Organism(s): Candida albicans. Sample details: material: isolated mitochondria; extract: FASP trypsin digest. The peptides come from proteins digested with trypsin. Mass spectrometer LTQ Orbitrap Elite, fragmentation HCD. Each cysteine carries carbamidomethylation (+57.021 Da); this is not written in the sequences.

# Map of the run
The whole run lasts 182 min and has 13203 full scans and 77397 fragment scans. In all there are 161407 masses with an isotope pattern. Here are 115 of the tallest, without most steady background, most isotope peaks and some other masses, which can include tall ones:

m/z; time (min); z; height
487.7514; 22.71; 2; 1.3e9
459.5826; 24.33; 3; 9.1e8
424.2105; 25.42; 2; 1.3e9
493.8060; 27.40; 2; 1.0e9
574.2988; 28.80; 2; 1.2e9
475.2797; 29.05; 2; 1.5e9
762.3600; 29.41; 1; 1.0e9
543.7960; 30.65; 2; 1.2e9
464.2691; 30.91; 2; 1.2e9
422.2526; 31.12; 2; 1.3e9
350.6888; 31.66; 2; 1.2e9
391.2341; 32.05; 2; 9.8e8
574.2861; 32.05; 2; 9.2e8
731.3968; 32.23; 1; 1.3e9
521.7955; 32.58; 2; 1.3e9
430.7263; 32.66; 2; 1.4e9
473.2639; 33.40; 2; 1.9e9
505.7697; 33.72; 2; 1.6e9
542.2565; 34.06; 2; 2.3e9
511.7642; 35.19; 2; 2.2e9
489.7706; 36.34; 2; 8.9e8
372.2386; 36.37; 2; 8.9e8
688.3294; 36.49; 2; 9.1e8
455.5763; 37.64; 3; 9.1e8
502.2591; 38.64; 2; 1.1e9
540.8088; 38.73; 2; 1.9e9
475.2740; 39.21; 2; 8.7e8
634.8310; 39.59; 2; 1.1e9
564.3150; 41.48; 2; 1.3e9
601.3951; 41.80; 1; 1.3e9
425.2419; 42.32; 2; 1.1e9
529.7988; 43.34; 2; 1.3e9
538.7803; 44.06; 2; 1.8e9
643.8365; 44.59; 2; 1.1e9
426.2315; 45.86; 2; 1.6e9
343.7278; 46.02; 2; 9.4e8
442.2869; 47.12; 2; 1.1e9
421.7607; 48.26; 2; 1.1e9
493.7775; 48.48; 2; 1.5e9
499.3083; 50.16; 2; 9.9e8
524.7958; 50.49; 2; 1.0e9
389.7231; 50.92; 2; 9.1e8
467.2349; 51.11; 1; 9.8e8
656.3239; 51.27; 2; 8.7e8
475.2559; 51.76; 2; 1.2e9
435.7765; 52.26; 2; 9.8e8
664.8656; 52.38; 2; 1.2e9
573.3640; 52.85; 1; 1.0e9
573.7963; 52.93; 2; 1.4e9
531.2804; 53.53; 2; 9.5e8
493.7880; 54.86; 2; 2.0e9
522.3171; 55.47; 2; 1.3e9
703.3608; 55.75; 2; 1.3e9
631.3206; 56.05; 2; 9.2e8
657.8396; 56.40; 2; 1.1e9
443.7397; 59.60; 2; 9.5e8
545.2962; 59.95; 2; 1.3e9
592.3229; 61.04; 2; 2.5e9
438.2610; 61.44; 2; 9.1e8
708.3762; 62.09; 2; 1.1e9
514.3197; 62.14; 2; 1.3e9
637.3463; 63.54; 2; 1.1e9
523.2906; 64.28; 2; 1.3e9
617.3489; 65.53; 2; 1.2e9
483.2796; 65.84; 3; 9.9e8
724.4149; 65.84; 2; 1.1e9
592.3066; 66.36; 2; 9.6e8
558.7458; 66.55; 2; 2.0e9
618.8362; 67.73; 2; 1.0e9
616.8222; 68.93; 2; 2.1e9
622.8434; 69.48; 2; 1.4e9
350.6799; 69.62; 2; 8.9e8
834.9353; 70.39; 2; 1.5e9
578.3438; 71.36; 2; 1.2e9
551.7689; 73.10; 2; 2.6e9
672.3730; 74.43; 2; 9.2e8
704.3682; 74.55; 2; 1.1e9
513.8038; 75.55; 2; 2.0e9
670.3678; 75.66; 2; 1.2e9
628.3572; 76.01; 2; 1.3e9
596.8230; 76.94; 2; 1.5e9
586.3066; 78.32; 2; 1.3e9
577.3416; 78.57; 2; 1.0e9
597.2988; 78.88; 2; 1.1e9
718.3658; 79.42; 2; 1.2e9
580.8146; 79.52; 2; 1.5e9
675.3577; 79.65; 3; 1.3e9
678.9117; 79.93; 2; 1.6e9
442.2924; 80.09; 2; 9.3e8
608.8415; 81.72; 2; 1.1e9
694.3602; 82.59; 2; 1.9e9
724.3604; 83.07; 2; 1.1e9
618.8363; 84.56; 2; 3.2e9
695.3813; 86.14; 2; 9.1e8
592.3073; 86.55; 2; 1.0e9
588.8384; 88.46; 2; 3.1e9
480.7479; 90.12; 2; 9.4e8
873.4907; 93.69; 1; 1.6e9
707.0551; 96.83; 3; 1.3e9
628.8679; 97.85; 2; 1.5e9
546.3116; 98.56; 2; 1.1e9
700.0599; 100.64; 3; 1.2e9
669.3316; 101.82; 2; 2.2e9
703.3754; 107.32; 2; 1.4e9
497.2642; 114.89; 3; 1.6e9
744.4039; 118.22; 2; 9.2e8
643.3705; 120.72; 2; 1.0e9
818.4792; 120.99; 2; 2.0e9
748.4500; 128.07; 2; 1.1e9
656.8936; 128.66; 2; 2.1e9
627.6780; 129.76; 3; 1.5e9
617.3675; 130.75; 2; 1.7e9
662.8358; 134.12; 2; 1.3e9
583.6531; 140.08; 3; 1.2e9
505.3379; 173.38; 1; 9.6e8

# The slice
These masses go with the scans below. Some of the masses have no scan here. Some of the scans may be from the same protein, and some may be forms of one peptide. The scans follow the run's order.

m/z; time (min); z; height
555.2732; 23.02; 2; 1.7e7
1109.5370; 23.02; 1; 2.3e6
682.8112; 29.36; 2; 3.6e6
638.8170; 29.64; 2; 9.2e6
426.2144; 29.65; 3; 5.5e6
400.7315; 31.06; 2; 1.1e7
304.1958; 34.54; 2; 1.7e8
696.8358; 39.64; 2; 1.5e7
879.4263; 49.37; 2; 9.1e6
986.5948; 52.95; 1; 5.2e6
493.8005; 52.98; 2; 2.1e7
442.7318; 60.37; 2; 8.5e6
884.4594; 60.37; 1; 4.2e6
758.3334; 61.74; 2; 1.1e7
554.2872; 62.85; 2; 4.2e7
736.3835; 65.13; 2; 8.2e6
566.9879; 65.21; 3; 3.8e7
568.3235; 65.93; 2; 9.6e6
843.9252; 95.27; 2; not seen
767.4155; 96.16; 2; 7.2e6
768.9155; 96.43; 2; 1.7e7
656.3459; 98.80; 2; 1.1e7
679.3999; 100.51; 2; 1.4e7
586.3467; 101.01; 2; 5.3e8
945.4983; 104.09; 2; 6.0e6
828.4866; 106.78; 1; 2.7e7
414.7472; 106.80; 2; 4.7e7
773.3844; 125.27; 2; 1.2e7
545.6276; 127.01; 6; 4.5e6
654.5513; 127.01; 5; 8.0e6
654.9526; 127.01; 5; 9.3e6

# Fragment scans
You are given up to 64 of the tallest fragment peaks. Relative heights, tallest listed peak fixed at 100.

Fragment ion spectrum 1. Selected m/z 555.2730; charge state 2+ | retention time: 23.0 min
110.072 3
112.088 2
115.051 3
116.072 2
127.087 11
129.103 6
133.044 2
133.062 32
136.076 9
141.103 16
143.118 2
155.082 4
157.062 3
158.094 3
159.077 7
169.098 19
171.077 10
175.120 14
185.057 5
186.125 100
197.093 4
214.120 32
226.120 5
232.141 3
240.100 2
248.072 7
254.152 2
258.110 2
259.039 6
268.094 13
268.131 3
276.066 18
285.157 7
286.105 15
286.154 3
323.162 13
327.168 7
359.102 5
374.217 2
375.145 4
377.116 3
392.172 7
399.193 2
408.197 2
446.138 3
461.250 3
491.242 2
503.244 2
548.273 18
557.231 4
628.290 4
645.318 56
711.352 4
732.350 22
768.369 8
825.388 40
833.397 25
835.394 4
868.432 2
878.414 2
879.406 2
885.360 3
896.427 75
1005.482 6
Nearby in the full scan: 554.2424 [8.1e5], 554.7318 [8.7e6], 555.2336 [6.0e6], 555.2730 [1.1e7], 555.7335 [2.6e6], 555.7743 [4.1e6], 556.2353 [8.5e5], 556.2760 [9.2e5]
Sequences that fit: {"NVAGGYSSAQR": "secure"}
Source protein: Epsin (ENT2, A0A1D8PGB7)
Matched peaks: Imm-R-NH3 at 112.088, internal GG at 115.051, Imm-Y at 136.076, y1-NH3 at 158.094, internal SA at 159.077, y1 at 175.120, a2 at 186.125, b2-NH3 at 197.093, b2 at 214.120, b3-NH3 at 268.131, b3 at 285.157, y2-NH3 at 286.154, y3 at 374.217, y4 at 461.250, y6 at 711.352, y7 at 768.369, y8 at 825.388, y9-H2O at 878.414, y9-NH3 at 879.406, y9 at 896.427
Probable co-eluting peptide: DCTSPGVCGR [z=2] - y2 at 232.141, b2 at 276.066, b3 at 377.116, y3 at 392.172, y4 at 491.242, y6 at 645.318, y7 at 732.350, y8 at 833.397

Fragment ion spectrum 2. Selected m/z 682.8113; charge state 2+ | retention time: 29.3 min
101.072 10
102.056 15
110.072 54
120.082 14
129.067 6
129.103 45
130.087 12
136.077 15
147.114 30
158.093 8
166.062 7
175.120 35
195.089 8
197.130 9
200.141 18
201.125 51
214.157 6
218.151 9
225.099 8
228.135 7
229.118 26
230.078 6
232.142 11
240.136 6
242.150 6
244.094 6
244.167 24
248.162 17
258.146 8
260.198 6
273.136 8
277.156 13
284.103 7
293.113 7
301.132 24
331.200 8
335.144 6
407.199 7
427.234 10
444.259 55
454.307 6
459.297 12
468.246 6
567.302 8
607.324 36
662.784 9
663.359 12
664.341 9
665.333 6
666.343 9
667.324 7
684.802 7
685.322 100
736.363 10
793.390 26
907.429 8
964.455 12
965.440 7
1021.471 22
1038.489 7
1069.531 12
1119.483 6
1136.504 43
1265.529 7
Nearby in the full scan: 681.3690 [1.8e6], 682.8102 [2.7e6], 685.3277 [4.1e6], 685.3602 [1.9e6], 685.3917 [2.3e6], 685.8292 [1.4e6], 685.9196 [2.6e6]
Sequences that fit: {"VEDGGNGEYPTAR": "secure"}
Source protein: GTPase (CAALFM_C602230WA, Q59S77)
Matched peaks: Imm-E at 102.056, Imm-Y at 136.077, y1-NH3 at 158.093, y1 at 175.120, a2 at 201.125, b2 at 229.118, internal DGG at 230.078, y4-NH3 at 427.234, y4 at 444.259, y5 at 607.324, y6 at 736.363, y7 at 793.390, y8 at 907.429, y9 at 964.455, y10 at 1021.471, y11-NH3 at 1119.483, y11 at 1136.504

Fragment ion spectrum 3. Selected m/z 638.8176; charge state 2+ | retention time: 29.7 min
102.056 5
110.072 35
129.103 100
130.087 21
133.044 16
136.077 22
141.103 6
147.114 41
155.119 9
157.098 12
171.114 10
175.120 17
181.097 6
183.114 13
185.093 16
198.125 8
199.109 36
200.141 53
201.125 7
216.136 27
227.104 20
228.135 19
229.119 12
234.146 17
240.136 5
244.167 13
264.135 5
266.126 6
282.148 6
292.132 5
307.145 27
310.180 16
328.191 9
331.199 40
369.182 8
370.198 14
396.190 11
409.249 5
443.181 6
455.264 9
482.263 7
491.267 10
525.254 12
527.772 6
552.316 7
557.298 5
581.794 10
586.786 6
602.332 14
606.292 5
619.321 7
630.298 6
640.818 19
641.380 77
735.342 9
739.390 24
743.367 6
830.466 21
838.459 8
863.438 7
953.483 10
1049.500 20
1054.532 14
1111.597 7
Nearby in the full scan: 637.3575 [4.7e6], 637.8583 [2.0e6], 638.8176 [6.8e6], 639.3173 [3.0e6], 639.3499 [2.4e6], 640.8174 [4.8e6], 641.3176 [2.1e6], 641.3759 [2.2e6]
Sequences that fit: {"NLGEKEDALCK": "secure"}
Source protein: Phosphoglycerate mutase (CAALFM_C100520WA, Q5ABB4)
Matched peaks: Imm-E at 102.056, y1-H2O at 129.103, y1-NH3 at 130.087, Imm-C(cam) at 133.044, y1 at 147.114, a2 at 200.141, b2 at 228.135, y2 at 307.145, b4-H2O at 396.190, y4 at 491.267, y9++ at 525.254, y10++ at 581.794, y5 at 606.292, prec-NH3++ at 630.298, y6 at 735.342, y7 at 863.438, y9 at 1049.500

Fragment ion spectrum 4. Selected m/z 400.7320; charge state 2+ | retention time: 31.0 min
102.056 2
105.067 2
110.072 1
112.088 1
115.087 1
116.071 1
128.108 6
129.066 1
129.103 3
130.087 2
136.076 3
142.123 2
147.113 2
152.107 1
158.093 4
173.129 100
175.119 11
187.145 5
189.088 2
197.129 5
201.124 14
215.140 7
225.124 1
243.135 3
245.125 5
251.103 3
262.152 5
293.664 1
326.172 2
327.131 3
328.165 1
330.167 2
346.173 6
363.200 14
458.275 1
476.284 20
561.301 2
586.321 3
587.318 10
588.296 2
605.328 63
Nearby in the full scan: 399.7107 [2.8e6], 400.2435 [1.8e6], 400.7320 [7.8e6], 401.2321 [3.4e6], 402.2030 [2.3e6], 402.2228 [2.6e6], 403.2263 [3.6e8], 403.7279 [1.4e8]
Sequences that fit: {"LTPDNLK": "favoured"}
Source protein: Phosphoglycerate mutase (CAALFM_C100520WA, Q5ABB4), if the peptide is right
Matched peaks: y1-H2O at 129.103, y1-NH3 at 130.087, y1 at 147.113, a2 at 187.145, b2-H2O at 197.129, b2 at 215.140, y5++ at 293.664, y5 at 586.321

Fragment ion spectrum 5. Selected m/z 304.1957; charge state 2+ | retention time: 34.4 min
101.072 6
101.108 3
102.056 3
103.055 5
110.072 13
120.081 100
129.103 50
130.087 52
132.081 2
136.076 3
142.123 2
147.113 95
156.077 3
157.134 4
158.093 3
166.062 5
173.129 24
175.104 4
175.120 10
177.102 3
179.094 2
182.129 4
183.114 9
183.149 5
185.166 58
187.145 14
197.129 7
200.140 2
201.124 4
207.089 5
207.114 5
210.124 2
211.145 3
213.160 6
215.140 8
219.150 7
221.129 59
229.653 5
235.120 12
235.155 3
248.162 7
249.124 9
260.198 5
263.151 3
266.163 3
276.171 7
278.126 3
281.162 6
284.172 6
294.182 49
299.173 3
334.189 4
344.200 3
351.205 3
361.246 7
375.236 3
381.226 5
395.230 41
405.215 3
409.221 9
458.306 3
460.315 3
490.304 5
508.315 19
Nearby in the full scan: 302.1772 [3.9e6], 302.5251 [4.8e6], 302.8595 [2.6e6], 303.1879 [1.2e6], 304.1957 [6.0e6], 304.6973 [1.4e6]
Sequences that fit: unidentified

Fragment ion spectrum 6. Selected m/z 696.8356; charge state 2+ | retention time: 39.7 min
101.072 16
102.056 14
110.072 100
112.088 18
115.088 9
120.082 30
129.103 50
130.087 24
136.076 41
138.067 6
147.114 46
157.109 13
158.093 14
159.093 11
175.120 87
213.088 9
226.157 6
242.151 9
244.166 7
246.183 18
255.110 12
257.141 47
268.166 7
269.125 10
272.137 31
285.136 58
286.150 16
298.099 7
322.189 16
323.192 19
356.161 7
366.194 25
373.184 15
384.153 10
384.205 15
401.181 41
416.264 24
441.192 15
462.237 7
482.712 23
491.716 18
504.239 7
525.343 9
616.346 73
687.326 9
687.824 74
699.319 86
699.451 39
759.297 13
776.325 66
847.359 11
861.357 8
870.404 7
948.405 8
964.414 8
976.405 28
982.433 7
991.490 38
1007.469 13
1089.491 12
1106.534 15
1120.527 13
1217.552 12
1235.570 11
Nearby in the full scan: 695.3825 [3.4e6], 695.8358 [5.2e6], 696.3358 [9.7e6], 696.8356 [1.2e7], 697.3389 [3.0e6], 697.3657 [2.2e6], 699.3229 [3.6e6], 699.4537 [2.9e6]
Sequences that fit: {"RDEPYDAELQR with an M+1 precursor": "secure"}
Source protein: Epsin (ENT2, A0A1D8PGB7)
Matched peaks: Imm-Q at 101.072, Imm-E at 102.056, Imm-R-NH3 at 112.088, Imm-Y at 136.076, y1-H2O at 157.109, y1-NH3 at 158.093, y1 at 175.120, internal LQ at 242.151, b2-NH3 at 255.110, b2 at 272.137, y2-NH3 at 286.150, y6++ at 366.194, a3 at 373.184, b3-NH3 at 384.153, b3 at 401.181, y3 at 416.264, y5 at 616.346, prec-H2O++ at 687.326, prec-NH3++ at 687.824, b6-NH3 at 759.297, b6 at 776.325, b7 at 847.359, b8 at 976.405, y8 at 991.490, b9 at 1089.491, y9 at 1120.527, b10 at 1217.552, y10 at 1235.570

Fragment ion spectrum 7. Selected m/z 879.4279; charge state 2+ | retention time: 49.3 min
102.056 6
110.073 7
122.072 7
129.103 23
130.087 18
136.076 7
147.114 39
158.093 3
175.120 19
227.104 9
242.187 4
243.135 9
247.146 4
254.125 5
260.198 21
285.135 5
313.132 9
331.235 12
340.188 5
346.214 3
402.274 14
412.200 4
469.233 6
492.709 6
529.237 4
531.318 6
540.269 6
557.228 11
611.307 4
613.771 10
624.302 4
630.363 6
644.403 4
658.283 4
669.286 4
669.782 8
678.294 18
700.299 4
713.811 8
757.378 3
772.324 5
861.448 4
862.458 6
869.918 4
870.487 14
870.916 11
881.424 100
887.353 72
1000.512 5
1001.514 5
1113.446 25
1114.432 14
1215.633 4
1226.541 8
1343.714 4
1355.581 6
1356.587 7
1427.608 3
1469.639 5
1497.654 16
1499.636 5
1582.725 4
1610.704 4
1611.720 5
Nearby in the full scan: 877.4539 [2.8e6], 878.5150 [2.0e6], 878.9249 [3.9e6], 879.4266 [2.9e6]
Sequences that fit: {"NREEENDPELEAAIK with an M+1 precursor": "secure"}
Source protein: Epsin (ENT2, A0A1D8PGB7)
Matched peaks: Imm-E at 102.056, y1-H2O at 129.103, y1-NH3 at 130.087, y1 at 147.114, internal PE at 227.104, y2-H2O at 242.187, internal EL at 243.135, b2-NH3 at 254.125, y2 at 260.198, y3 at 331.235, internal PEL at 340.188, y4 at 402.274, internal PELE at 469.233, b8++ at 492.709, b4 at 529.237, y5 at 531.318, internal PELEA at 540.269, b9++ at 557.228, internal PELEAA at 611.307, b10++ at 613.771, y6 at 644.403, b5 at 658.283, b11-H2O++ at 669.286, b11-NH3++ at 669.782, b11++ at 678.294, b12++ at 713.811, b6 at 772.324, prec-H2O++ at 869.918, b7 at 887.353, b9 at 1113.446, b10 at 1226.541, b11 at 1355.581, b11 13C at 1356.587, b13 at 1497.654

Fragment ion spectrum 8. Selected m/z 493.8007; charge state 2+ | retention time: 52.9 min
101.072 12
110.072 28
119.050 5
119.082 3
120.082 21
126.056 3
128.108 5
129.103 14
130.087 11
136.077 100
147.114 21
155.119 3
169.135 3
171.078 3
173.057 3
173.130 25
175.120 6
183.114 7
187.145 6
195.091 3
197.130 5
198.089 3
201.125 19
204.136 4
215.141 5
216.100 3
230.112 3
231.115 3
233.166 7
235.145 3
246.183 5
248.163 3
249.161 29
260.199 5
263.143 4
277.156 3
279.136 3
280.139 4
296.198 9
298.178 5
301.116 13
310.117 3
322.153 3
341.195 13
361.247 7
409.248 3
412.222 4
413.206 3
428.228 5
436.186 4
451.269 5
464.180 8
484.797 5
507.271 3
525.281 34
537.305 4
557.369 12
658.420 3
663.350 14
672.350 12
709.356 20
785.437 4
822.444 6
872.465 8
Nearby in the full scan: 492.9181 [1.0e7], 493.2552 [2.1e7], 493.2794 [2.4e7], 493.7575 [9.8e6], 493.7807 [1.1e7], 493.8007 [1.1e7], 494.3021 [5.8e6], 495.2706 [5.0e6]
Sequences that fit: {"QSLTPVTIK": "probable"}
Source protein: Rfa2p (RFA2, Q59Z33)
Matched peaks: a1 at 101.072, y1-H2O at 129.103, y1-NH3 at 130.087, y1 at 147.114, b2-H2O at 198.089, b2 at 216.100, y2 at 260.199, y3 at 361.247, b4-H2O at 412.222, b4-NH3 at 413.206, prec-H2O++ at 484.797, y5 at 557.369, y6 at 658.420
Probable co-eluting peptide: LSLFPSHGK [z=2] - b2 at 201.125, y2 at 204.136, y3 at 341.195, y4 at 428.228, y5 at 525.281, y6 at 672.350, y7 at 785.437, y8 at 872.465

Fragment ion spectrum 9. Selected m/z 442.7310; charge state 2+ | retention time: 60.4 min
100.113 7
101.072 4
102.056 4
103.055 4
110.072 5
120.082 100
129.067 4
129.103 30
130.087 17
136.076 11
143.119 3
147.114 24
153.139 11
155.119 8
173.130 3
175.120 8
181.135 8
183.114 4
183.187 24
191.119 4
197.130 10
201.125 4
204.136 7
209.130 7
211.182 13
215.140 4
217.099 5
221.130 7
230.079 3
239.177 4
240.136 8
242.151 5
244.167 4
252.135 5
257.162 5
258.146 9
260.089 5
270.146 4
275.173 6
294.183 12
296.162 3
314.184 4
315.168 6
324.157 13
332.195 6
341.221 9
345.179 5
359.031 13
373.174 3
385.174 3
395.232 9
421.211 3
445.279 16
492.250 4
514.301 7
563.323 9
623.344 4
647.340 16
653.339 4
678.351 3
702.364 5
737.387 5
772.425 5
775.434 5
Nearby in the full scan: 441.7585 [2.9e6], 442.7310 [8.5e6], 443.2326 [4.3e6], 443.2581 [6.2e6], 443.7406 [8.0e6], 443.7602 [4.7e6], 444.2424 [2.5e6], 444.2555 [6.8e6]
Sequences that fit: {"FNDITFK": "secure"}
Source protein: Sterol O-acyltransferase 2 (ARE2, P84285)
Matched peaks: Imm-F at 120.082, y1-H2O at 129.103, y1-NH3 at 130.087, y1 at 147.114, y2 at 294.183, y3 at 395.232, y5 at 623.344, y6 at 737.387

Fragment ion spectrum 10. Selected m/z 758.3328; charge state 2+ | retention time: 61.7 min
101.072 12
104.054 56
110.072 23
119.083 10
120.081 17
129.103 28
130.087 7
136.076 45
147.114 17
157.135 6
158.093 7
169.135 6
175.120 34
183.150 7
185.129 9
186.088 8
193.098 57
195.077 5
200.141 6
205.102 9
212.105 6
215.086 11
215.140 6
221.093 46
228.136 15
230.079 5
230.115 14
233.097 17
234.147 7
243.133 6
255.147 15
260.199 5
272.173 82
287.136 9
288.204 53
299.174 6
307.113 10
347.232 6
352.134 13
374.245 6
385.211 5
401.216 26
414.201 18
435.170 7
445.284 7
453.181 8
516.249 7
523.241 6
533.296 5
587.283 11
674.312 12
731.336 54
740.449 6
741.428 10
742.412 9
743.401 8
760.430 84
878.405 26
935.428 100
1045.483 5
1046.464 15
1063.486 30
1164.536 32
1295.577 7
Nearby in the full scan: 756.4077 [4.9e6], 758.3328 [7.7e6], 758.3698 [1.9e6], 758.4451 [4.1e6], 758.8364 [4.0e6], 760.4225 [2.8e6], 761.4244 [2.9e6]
Sequences that fit: {"GYMTQGFGSADEPR": "secure"}
Source protein: GTPase (CAALFM_C602230WA, Q59S77)
Matched peaks: Imm-Q at 101.072, Imm-M at 104.054, Imm-F at 120.081, Imm-Y at 136.076, y1-NH3 at 158.093, y1 at 175.120, internal QG at 186.088, a2 at 193.098, internal MT-CO at 205.102, internal TQ-H2O at 212.105, internal MT-H2O at 215.086, b2 at 221.093, internal TQ at 230.115, internal MT at 233.097, y2-NH3 at 255.147, y2 at 272.173, internal TQG at 287.136, b3 at 352.134, y3 at 401.216, b4-H2O at 435.170, b4 at 453.181, y4 at 516.249, y10-H2O++ at 523.241, y5 at 587.283, y6 at 674.312, y7 at 731.336, y8 at 878.405, y9 at 935.428, y10-H2O at 1045.483, y10-NH3 at 1046.464, y10 at 1063.486, y11 at 1164.536, y12 at 1295.577

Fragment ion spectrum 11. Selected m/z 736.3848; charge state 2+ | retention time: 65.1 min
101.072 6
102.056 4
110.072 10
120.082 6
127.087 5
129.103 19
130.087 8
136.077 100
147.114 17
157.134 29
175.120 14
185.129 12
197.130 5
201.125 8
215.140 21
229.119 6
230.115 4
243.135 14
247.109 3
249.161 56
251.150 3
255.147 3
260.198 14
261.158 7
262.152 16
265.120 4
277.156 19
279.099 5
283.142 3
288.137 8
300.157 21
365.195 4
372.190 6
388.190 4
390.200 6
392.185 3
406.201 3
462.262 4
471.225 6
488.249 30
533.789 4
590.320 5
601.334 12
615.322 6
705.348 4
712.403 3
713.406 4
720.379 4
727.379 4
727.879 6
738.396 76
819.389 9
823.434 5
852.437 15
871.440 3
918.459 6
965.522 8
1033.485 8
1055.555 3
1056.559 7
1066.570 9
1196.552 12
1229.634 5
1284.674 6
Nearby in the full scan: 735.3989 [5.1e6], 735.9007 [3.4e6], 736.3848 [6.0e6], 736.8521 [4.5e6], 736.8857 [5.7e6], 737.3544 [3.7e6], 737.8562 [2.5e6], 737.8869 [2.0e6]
Sequences that fit: {"ELYTLNHLPESR": "secure"}
Source protein: GTPase (CAALFM_C602230WA, Q59S77)
Matched peaks: a1 at 102.056, Imm-H at 110.072, Imm-Y at 136.077, y1 at 175.120, a2 at 215.140, b2 at 243.135, internal YT-H2O at 247.109, internal HL at 251.150, y2 at 262.152, internal YT at 265.120, internal LNH at 365.195, b3-H2O at 388.190, b3 at 406.201, y4-NH3 at 471.225, y4 at 488.249, y9++ at 533.789, y5 at 601.334, y10++ at 615.322, y6-H2O at 720.379, prec-H2O++ at 727.379, prec-NH3++ at 727.879, y6 at 738.396, y7 at 852.437, b7 at 871.440, y8 at 965.522, y9 at 1066.570, y10 at 1229.634
Probable co-eluting peptide: YLYDVNDTVENK [z=2] - y1 at 147.114, y2 at 261.158, b2 at 277.156, y3 at 390.200, y5 at 590.320, y6 at 705.348, y7 at 819.389, y8 at 918.459, y9 at 1033.485, y10 at 1196.552

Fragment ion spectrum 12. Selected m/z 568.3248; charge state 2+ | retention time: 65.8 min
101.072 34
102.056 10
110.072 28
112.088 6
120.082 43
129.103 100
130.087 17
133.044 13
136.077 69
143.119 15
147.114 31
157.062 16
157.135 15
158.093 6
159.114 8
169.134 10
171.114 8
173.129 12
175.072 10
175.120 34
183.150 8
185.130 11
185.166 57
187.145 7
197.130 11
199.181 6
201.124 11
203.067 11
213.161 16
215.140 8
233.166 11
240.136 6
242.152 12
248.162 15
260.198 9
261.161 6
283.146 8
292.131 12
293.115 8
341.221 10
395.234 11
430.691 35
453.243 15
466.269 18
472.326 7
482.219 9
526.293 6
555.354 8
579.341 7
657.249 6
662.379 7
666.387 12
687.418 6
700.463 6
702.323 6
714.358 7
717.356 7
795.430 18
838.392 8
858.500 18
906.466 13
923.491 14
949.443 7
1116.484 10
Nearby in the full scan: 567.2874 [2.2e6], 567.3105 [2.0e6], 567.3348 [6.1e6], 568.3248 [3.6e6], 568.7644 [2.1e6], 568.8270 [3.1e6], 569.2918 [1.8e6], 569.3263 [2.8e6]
Sequences that fit: {"VLQESIAFTK": "secure"}
Source protein: Sterol O-acyltransferase 2 (ARE2, P84285)
Matched peaks: Imm-Q at 101.072, Imm-E at 102.056, Imm-F at 120.082, y1-H2O at 129.103, y1-NH3 at 130.087, y1 at 147.114, a2 at 185.166, b2 at 213.161, y2 at 248.162, b3 at 341.221, y3 at 395.234, y4 at 466.269, y6 at 666.387, y7 at 795.430, y8-NH3 at 906.466, y8 at 923.491

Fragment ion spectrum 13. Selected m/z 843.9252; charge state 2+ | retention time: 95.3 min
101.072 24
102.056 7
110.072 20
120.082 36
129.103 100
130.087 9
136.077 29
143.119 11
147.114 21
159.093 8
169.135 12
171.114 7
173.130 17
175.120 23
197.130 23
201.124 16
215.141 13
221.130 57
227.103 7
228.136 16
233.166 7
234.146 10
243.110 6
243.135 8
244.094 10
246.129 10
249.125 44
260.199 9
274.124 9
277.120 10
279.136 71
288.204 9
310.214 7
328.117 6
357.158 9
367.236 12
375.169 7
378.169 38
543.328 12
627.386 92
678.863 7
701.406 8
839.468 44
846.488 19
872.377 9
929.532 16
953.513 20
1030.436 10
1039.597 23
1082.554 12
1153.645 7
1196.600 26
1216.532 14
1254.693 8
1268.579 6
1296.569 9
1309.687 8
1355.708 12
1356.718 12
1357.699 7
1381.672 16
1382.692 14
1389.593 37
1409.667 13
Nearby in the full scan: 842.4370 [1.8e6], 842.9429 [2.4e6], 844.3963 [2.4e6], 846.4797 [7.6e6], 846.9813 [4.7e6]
Sequences that fit: {"TFEINENPDPEIIR": "secure"}
Source protein: Phosphoglycerate mutase (CAALFM_C100520WA, Q5ABB4)
Matched peaks: Imm-E at 102.056, Imm-F at 120.082, y1 at 175.120, a2 at 221.130, b2 at 249.125, y2 at 288.204, b3 at 378.169, y5 at 627.386, y7 at 839.468, y8 at 953.513, y9 at 1082.554, y10 at 1196.600, y11 at 1309.687

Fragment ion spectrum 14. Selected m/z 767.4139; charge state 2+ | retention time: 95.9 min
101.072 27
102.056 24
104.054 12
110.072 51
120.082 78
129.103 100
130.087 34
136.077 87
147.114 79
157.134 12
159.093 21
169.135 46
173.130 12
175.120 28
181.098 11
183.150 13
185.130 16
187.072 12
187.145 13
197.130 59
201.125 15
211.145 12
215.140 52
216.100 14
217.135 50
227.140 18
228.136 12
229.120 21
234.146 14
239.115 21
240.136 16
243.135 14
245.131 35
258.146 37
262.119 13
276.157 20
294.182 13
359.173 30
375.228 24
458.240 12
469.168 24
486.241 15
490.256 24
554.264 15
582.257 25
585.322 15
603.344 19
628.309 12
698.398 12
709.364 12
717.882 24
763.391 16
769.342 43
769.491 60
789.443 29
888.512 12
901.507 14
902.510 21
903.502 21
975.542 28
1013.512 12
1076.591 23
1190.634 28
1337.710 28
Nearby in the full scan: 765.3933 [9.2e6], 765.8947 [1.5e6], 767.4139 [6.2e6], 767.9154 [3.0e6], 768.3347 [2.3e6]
Sequences that fit: {"VPFNTSVSVIDVEK": "secure"}
Source protein: Phosphoglycerate mutase (CAALFM_C100520WA, Q5ABB4)
Matched peaks: Imm-E at 102.056, Imm-F at 120.082, y1-H2O at 129.103, y1-NH3 at 130.087, y1 at 147.114, a2 at 169.135, b2 at 197.130, y2-H2O at 258.146, y2 at 276.157, internal PFN at 359.173, y3 at 375.228, b4 at 458.240, y4 at 490.256, y5-H2O at 585.322, y5 at 603.344, b6-H2O at 628.309, y13-NH3++ at 709.364, y13++ at 717.882, y7 at 789.443, y8 at 888.512, y9 at 975.542, y10 at 1076.591, y11 at 1190.634, y12 at 1337.710

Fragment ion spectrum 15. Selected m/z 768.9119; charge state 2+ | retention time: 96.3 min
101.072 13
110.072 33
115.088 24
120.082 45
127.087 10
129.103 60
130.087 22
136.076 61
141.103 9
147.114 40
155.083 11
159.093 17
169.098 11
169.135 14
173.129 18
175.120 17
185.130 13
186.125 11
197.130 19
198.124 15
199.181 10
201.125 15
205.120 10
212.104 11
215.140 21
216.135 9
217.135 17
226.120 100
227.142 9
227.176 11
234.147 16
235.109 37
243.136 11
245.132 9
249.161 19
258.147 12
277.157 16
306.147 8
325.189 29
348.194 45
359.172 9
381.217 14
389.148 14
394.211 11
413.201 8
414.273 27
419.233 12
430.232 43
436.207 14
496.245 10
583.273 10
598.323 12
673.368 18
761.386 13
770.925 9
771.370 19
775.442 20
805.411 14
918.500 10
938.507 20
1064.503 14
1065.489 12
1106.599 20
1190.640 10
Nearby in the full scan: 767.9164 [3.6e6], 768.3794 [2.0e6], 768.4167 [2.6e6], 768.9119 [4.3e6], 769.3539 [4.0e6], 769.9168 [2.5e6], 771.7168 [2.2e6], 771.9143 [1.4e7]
Sequences that fit: unidentified

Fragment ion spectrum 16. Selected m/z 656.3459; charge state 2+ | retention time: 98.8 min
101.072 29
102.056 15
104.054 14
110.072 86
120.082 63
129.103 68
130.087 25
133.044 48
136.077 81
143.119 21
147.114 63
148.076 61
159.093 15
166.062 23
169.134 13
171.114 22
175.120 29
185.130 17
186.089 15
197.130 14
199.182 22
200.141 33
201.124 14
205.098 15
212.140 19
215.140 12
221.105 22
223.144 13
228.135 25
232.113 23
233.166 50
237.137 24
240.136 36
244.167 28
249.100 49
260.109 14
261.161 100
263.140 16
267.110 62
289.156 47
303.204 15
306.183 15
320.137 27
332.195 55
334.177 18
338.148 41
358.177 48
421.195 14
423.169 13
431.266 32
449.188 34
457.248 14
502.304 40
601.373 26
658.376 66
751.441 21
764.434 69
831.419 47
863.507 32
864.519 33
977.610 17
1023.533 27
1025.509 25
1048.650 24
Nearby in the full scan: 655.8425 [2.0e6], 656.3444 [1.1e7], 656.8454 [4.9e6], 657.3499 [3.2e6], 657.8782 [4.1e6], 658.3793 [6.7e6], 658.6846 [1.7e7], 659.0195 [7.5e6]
Sequences that fit: unassigned

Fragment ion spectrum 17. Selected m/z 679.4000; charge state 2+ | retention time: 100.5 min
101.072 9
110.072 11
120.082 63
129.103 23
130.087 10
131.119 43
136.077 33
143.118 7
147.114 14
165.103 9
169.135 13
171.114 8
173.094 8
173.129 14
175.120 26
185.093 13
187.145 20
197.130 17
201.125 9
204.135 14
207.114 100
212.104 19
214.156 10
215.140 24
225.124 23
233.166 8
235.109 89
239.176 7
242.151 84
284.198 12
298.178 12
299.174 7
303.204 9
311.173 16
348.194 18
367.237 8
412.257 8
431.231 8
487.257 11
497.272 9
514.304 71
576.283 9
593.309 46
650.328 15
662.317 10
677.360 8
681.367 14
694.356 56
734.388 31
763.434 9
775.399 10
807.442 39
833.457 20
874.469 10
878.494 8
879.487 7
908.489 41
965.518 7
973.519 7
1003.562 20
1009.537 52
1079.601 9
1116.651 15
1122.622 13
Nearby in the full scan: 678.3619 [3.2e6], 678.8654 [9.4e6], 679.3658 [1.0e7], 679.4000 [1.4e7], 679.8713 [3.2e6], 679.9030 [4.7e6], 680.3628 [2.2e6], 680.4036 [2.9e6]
Sequences that fit: {"LQIGLVGYPNVGK": "secure"}
Source protein: GTPase (CAALFM_C602230WA, Q59S77)
Matched peaks: Imm-Q at 101.072, y1-H2O at 129.103, y1-NH3 at 130.087, Imm-Y at 136.077, y1 at 147.114, y2 at 204.135, a2 at 214.156, b2-NH3 at 225.124, b2 at 242.151, internal IGL at 284.198, internal QIG at 299.174, y3 at 303.204, internal PNV at 311.173, b4 at 412.257, y5-NH3 at 497.272, y5 at 514.304, y6 at 677.360, y7 at 734.388, y8 at 833.457, y10 at 1003.562, y11 at 1116.651
Probable co-eluting peptide: SFLTTITPSAYR [z=2] - y1 at 175.120, b2 at 235.109, b3 at 348.194, y5 at 593.309, y6 at 694.356, y7 at 807.442, y8 at 908.489, y9 at 1009.537, y10 at 1122.622

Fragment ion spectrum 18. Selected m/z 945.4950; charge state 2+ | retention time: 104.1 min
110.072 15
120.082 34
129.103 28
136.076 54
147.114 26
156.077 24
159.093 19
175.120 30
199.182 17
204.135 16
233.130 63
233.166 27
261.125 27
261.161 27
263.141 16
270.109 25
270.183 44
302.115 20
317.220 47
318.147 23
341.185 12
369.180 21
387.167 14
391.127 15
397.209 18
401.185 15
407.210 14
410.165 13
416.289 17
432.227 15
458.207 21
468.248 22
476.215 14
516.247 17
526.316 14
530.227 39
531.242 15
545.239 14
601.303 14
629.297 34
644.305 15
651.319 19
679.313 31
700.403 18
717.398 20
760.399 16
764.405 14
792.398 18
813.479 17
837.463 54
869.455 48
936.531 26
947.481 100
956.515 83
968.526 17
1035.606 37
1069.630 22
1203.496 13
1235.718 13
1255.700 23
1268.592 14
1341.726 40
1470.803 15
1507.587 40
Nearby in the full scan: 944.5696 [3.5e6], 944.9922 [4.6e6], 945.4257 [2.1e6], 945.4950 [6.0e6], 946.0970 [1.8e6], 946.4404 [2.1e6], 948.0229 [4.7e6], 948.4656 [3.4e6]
Sequences that fit: unknown

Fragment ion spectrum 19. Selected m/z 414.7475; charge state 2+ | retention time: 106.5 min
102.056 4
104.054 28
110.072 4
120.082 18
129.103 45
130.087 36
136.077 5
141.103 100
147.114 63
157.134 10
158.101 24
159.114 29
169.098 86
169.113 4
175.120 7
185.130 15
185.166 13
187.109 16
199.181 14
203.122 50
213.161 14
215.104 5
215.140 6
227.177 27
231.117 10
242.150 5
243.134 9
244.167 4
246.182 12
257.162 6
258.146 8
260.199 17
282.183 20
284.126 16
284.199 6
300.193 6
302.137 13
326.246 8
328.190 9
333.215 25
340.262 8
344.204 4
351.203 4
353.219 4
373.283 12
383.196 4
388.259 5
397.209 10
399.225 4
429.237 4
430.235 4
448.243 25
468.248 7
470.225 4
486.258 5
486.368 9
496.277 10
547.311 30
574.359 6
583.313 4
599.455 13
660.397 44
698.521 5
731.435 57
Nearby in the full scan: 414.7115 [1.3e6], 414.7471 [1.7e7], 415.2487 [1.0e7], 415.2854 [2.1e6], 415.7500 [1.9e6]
Sequences that fit: {"(+42.01)-LKDPSVK": "probable"}
Source protein: 2-isopropylmalate synthase (LEU42, A0A1D8PIF8)
Matched peaks: y1-H2O at 129.103, y1-NH3 at 130.087, y1 at 147.114, y2 at 246.182, b2 at 284.199, y3 at 333.215, b3 at 399.225, b4 at 496.277, b5 at 583.313

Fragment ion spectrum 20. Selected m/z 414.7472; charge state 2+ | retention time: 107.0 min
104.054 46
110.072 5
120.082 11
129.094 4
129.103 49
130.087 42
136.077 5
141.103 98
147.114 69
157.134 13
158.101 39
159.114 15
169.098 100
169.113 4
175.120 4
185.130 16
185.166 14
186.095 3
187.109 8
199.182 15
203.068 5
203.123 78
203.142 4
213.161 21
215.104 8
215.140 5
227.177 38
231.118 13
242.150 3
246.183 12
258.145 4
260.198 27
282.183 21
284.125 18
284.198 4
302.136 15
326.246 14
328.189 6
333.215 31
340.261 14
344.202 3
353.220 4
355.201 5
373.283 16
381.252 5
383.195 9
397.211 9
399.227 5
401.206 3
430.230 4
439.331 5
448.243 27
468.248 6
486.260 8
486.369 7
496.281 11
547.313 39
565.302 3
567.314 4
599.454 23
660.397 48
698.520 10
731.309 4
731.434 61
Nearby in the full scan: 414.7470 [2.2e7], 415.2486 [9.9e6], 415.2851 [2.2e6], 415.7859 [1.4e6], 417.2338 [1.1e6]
Same precursor as scan 19. The peaks in common include that scan's b2, b3, b4, y1, y2 and y3.
Sequences that fit: {"(+42.01)-LKDPSVK": "probable"}
Source protein: 2-isopropylmalate synthase (LEU42, A0A1D8PIF8)
Matched peaks: y1-H2O at 129.103, y1-NH3 at 130.087, y1 at 147.114, y2 at 246.183, b2 at 284.198, y3 at 333.215, b3 at 399.227, b4 at 496.281, b5-H2O at 565.302

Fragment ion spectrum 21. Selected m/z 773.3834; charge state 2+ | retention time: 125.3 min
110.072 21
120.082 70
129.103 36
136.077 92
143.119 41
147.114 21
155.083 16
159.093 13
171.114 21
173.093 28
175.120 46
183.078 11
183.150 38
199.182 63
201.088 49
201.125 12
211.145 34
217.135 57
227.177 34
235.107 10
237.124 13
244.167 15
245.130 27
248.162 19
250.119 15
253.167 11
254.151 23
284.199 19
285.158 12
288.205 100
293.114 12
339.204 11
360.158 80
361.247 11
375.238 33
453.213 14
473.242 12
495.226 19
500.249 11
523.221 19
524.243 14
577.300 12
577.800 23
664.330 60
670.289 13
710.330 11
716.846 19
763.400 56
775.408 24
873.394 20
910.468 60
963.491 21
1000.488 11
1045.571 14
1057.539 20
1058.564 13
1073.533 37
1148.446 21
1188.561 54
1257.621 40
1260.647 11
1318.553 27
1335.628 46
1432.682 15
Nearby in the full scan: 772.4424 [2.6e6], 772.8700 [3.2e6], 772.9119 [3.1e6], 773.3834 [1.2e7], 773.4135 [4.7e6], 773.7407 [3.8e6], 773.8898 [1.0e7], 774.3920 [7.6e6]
Sequences that fit: {"IPFDYFVSSDLSR": "secure"}
Source protein: Phosphoglycerate mutase (CAALFM_C100520WA, Q5ABB4)
Matched peaks: Imm-F at 120.082, Imm-Y at 136.077, y1 at 175.120, a2 at 183.150, b2 at 211.145, internal PFD at 360.158, y3 at 375.238, b4 at 473.242, internal PFDY at 523.221, y5 at 577.300, y6 at 664.330, internal PFDYF at 670.289, y12++ at 716.846, y7 at 763.400, y8 at 910.468, y9 at 1073.533, y10 at 1188.561, y11 at 1335.628, y12 at 1432.682

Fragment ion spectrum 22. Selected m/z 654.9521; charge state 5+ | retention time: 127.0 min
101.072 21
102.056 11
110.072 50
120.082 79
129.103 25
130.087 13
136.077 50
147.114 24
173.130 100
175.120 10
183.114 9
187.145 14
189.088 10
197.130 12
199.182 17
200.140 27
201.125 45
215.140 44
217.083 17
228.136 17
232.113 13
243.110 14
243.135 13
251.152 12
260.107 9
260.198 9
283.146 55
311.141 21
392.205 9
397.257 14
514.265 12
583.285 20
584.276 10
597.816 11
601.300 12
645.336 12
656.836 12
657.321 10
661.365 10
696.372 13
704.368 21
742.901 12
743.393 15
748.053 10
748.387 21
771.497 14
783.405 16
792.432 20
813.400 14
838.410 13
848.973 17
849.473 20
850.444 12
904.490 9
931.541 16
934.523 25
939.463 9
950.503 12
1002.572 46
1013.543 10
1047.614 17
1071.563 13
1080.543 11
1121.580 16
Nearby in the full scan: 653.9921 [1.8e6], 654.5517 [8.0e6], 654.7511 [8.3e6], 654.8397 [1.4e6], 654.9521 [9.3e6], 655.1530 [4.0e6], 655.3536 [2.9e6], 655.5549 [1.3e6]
Sequences that fit: {"TVQNASISLITDSNQIVYHHLSAIEHHLK with an M+2 precursor": "secure"}
Source protein: Rfa2p (RFA2, Q59Z33)
Matched peaks: Imm-Q at 101.072, Imm-E at 102.056, Imm-H at 110.072, y1-H2O at 129.103, y1-NH3 at 130.087, Imm-Y at 136.077, y1 at 147.114, a2 at 173.130, b2-H2O at 183.114, internal IT-CO at 187.145, internal TD-CO at 189.088, internal IT-H2O at 197.130, internal VQ-CO at 200.140, b2 at 201.125, internal IT at 215.140, internal TD at 217.083, internal VQ at 228.136, internal QN at 243.110, internal IE at 243.135, internal HL at 251.152, y2 at 260.198, y3 at 397.257, b5 at 514.265, b6-H2O at 583.285, b6-NH3 at 584.276, b6 at 601.300, y11++ at 661.365, b7-H2O at 696.372, y12++ at 742.901, y19+++ at 748.053, y19+++ 13C at 748.387, b8-H2O at 783.405, y13++ at 792.432, y14++ at 848.973, y14++ 13C at 849.473, y15-NH3++ at 904.490, y8 at 934.523, y17++ at 1013.543, y19++ at 1121.580

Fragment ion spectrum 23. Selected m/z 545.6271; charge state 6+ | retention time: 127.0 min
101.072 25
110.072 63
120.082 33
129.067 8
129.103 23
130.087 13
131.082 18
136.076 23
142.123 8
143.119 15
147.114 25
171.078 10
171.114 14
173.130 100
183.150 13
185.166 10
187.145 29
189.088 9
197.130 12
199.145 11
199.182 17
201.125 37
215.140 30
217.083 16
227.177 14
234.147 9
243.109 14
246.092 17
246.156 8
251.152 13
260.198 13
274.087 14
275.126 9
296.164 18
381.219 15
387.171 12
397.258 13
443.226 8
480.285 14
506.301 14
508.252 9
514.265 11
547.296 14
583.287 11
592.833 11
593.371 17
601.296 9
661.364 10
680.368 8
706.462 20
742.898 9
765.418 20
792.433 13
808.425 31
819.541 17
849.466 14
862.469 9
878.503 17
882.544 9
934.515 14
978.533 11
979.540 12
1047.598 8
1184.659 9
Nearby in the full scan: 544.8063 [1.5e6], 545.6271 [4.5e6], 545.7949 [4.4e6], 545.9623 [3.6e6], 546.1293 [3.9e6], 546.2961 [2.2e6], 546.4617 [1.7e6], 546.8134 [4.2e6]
Sequences that fit: {"TVQNASISLITDSNQIVYHHLSAIEHHLK": "probable"}
Source protein: Rfa2p (RFA2, Q59Z33)
Matched peaks: Imm-Q at 101.072, Imm-H at 110.072, y1-H2O at 129.103, y1-NH3 at 130.087, Imm-Y at 136.076, y1 at 147.114, a2 at 173.130, b2 at 201.125, y2 at 260.198, y3 at 397.258, b4 at 443.226, b5 at 514.265, b6-H2O at 583.287, y10++ at 592.833, b6 at 601.296, y11++ at 661.364, y12++ at 742.898, y13++ at 792.433, y8 at 934.515, y9 at 1047.598, y10 at 1184.659

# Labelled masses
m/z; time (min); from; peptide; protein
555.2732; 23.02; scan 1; NVAGGYSSAQR; ENT2
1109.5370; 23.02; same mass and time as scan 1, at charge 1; NVAGGYSSAQR; ENT2
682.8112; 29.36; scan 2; VEDGGNGEYPTAR; GTPase (Q59S77)
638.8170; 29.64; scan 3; NLGEKEDALCK; Phosphoglycerate mutase (Q5ABB4)
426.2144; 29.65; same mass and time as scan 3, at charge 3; NLGEKEDALCK; Phosphoglycerate mutase (Q5ABB4)
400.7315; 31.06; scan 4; LTPDNLK (uncertain); Phosphoglycerate mutase (Q5ABB4), if the peptide is right
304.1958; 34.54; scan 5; unknown; -
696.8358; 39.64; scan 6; RDEPYDAELQR with an M+1 precursor; ENT2
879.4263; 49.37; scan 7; NREEENDPELEAAIK with an M+1 precursor; ENT2
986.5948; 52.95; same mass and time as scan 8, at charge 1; QSLTPVTIK; RFA2
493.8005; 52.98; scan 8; QSLTPVTIK; RFA2
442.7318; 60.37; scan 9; FNDITFK; ARE2
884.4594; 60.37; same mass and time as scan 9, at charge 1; FNDITFK; ARE2
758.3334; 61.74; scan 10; GYMTQGFGSADEPR; GTPase (Q59S77)
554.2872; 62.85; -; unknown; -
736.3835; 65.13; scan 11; ELYTLNHLPESR; GTPase (Q59S77)
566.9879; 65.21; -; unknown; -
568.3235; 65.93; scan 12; VLQESIAFTK; ARE2
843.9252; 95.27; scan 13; TFEINENPDPEIIR; Phosphoglycerate mutase (Q5ABB4)
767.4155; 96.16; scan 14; VPFNTSVSVIDVEK; Phosphoglycerate mutase (Q5ABB4)
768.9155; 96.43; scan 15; unknown; -
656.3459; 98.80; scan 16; unknown; -
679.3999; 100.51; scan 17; LQIGLVGYPNVGK; GTPase (Q59S77)
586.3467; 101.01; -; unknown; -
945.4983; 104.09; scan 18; unknown; -
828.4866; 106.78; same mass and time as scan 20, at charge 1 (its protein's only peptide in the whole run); (+42.01)-LKDPSVK; LEU42 (rests on one peptide)
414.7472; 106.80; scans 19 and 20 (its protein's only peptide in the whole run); (+42.01)-LKDPSVK; LEU42 (rests on one peptide)
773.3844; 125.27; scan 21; IPFDYFVSSDLSR; Phosphoglycerate mutase (Q5ABB4)
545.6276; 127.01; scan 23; TVQNASISLITDSNQIVYHHLSAIEHHLK; RFA2
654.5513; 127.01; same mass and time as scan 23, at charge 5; TVQNASISLITDSNQIVYHHLSAIEHHLK; RFA2
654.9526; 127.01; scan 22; TVQNASISLITDSNQIVYHHLSAIEHHLK with an M+2 precursor; RFA2

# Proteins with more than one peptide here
- Scans 1, 6 and 7: 3 peptides of Epsin (ENT2, A0A1D8PGB7). These scans cover residues 10-20, 181-191 and 207-221 of its 522 residues.
- Scans 2, 10, 11 and 17: 4 peptides of GTPase (CAALFM_C602230WA, Q59S77). These scans cover residues 356-368, 465-477, 488-501 and 545-556 of its 684 residues.
- Scans 3, 13, 14 and 21: 4 peptides of Phosphoglycerate mutase (CAALFM_C100520WA, Q5ABB4). These scans cover residues 2-15, 58-70, 119-129 and 181-194 of its 222 residues. Scan 4 may belong here too.
- Scans 8, 22 and 23: 2 peptides of Rfa2p (RFA2, Q59Z33). These scans cover residues 40-48 and 141-169 of its 272 residues.
- Scans 9 and 12: 2 peptides of Sterol O-acyltransferase 2 (ARE2, P84285). These scans cover residues 129-135 and 321-330 of its 609 residues.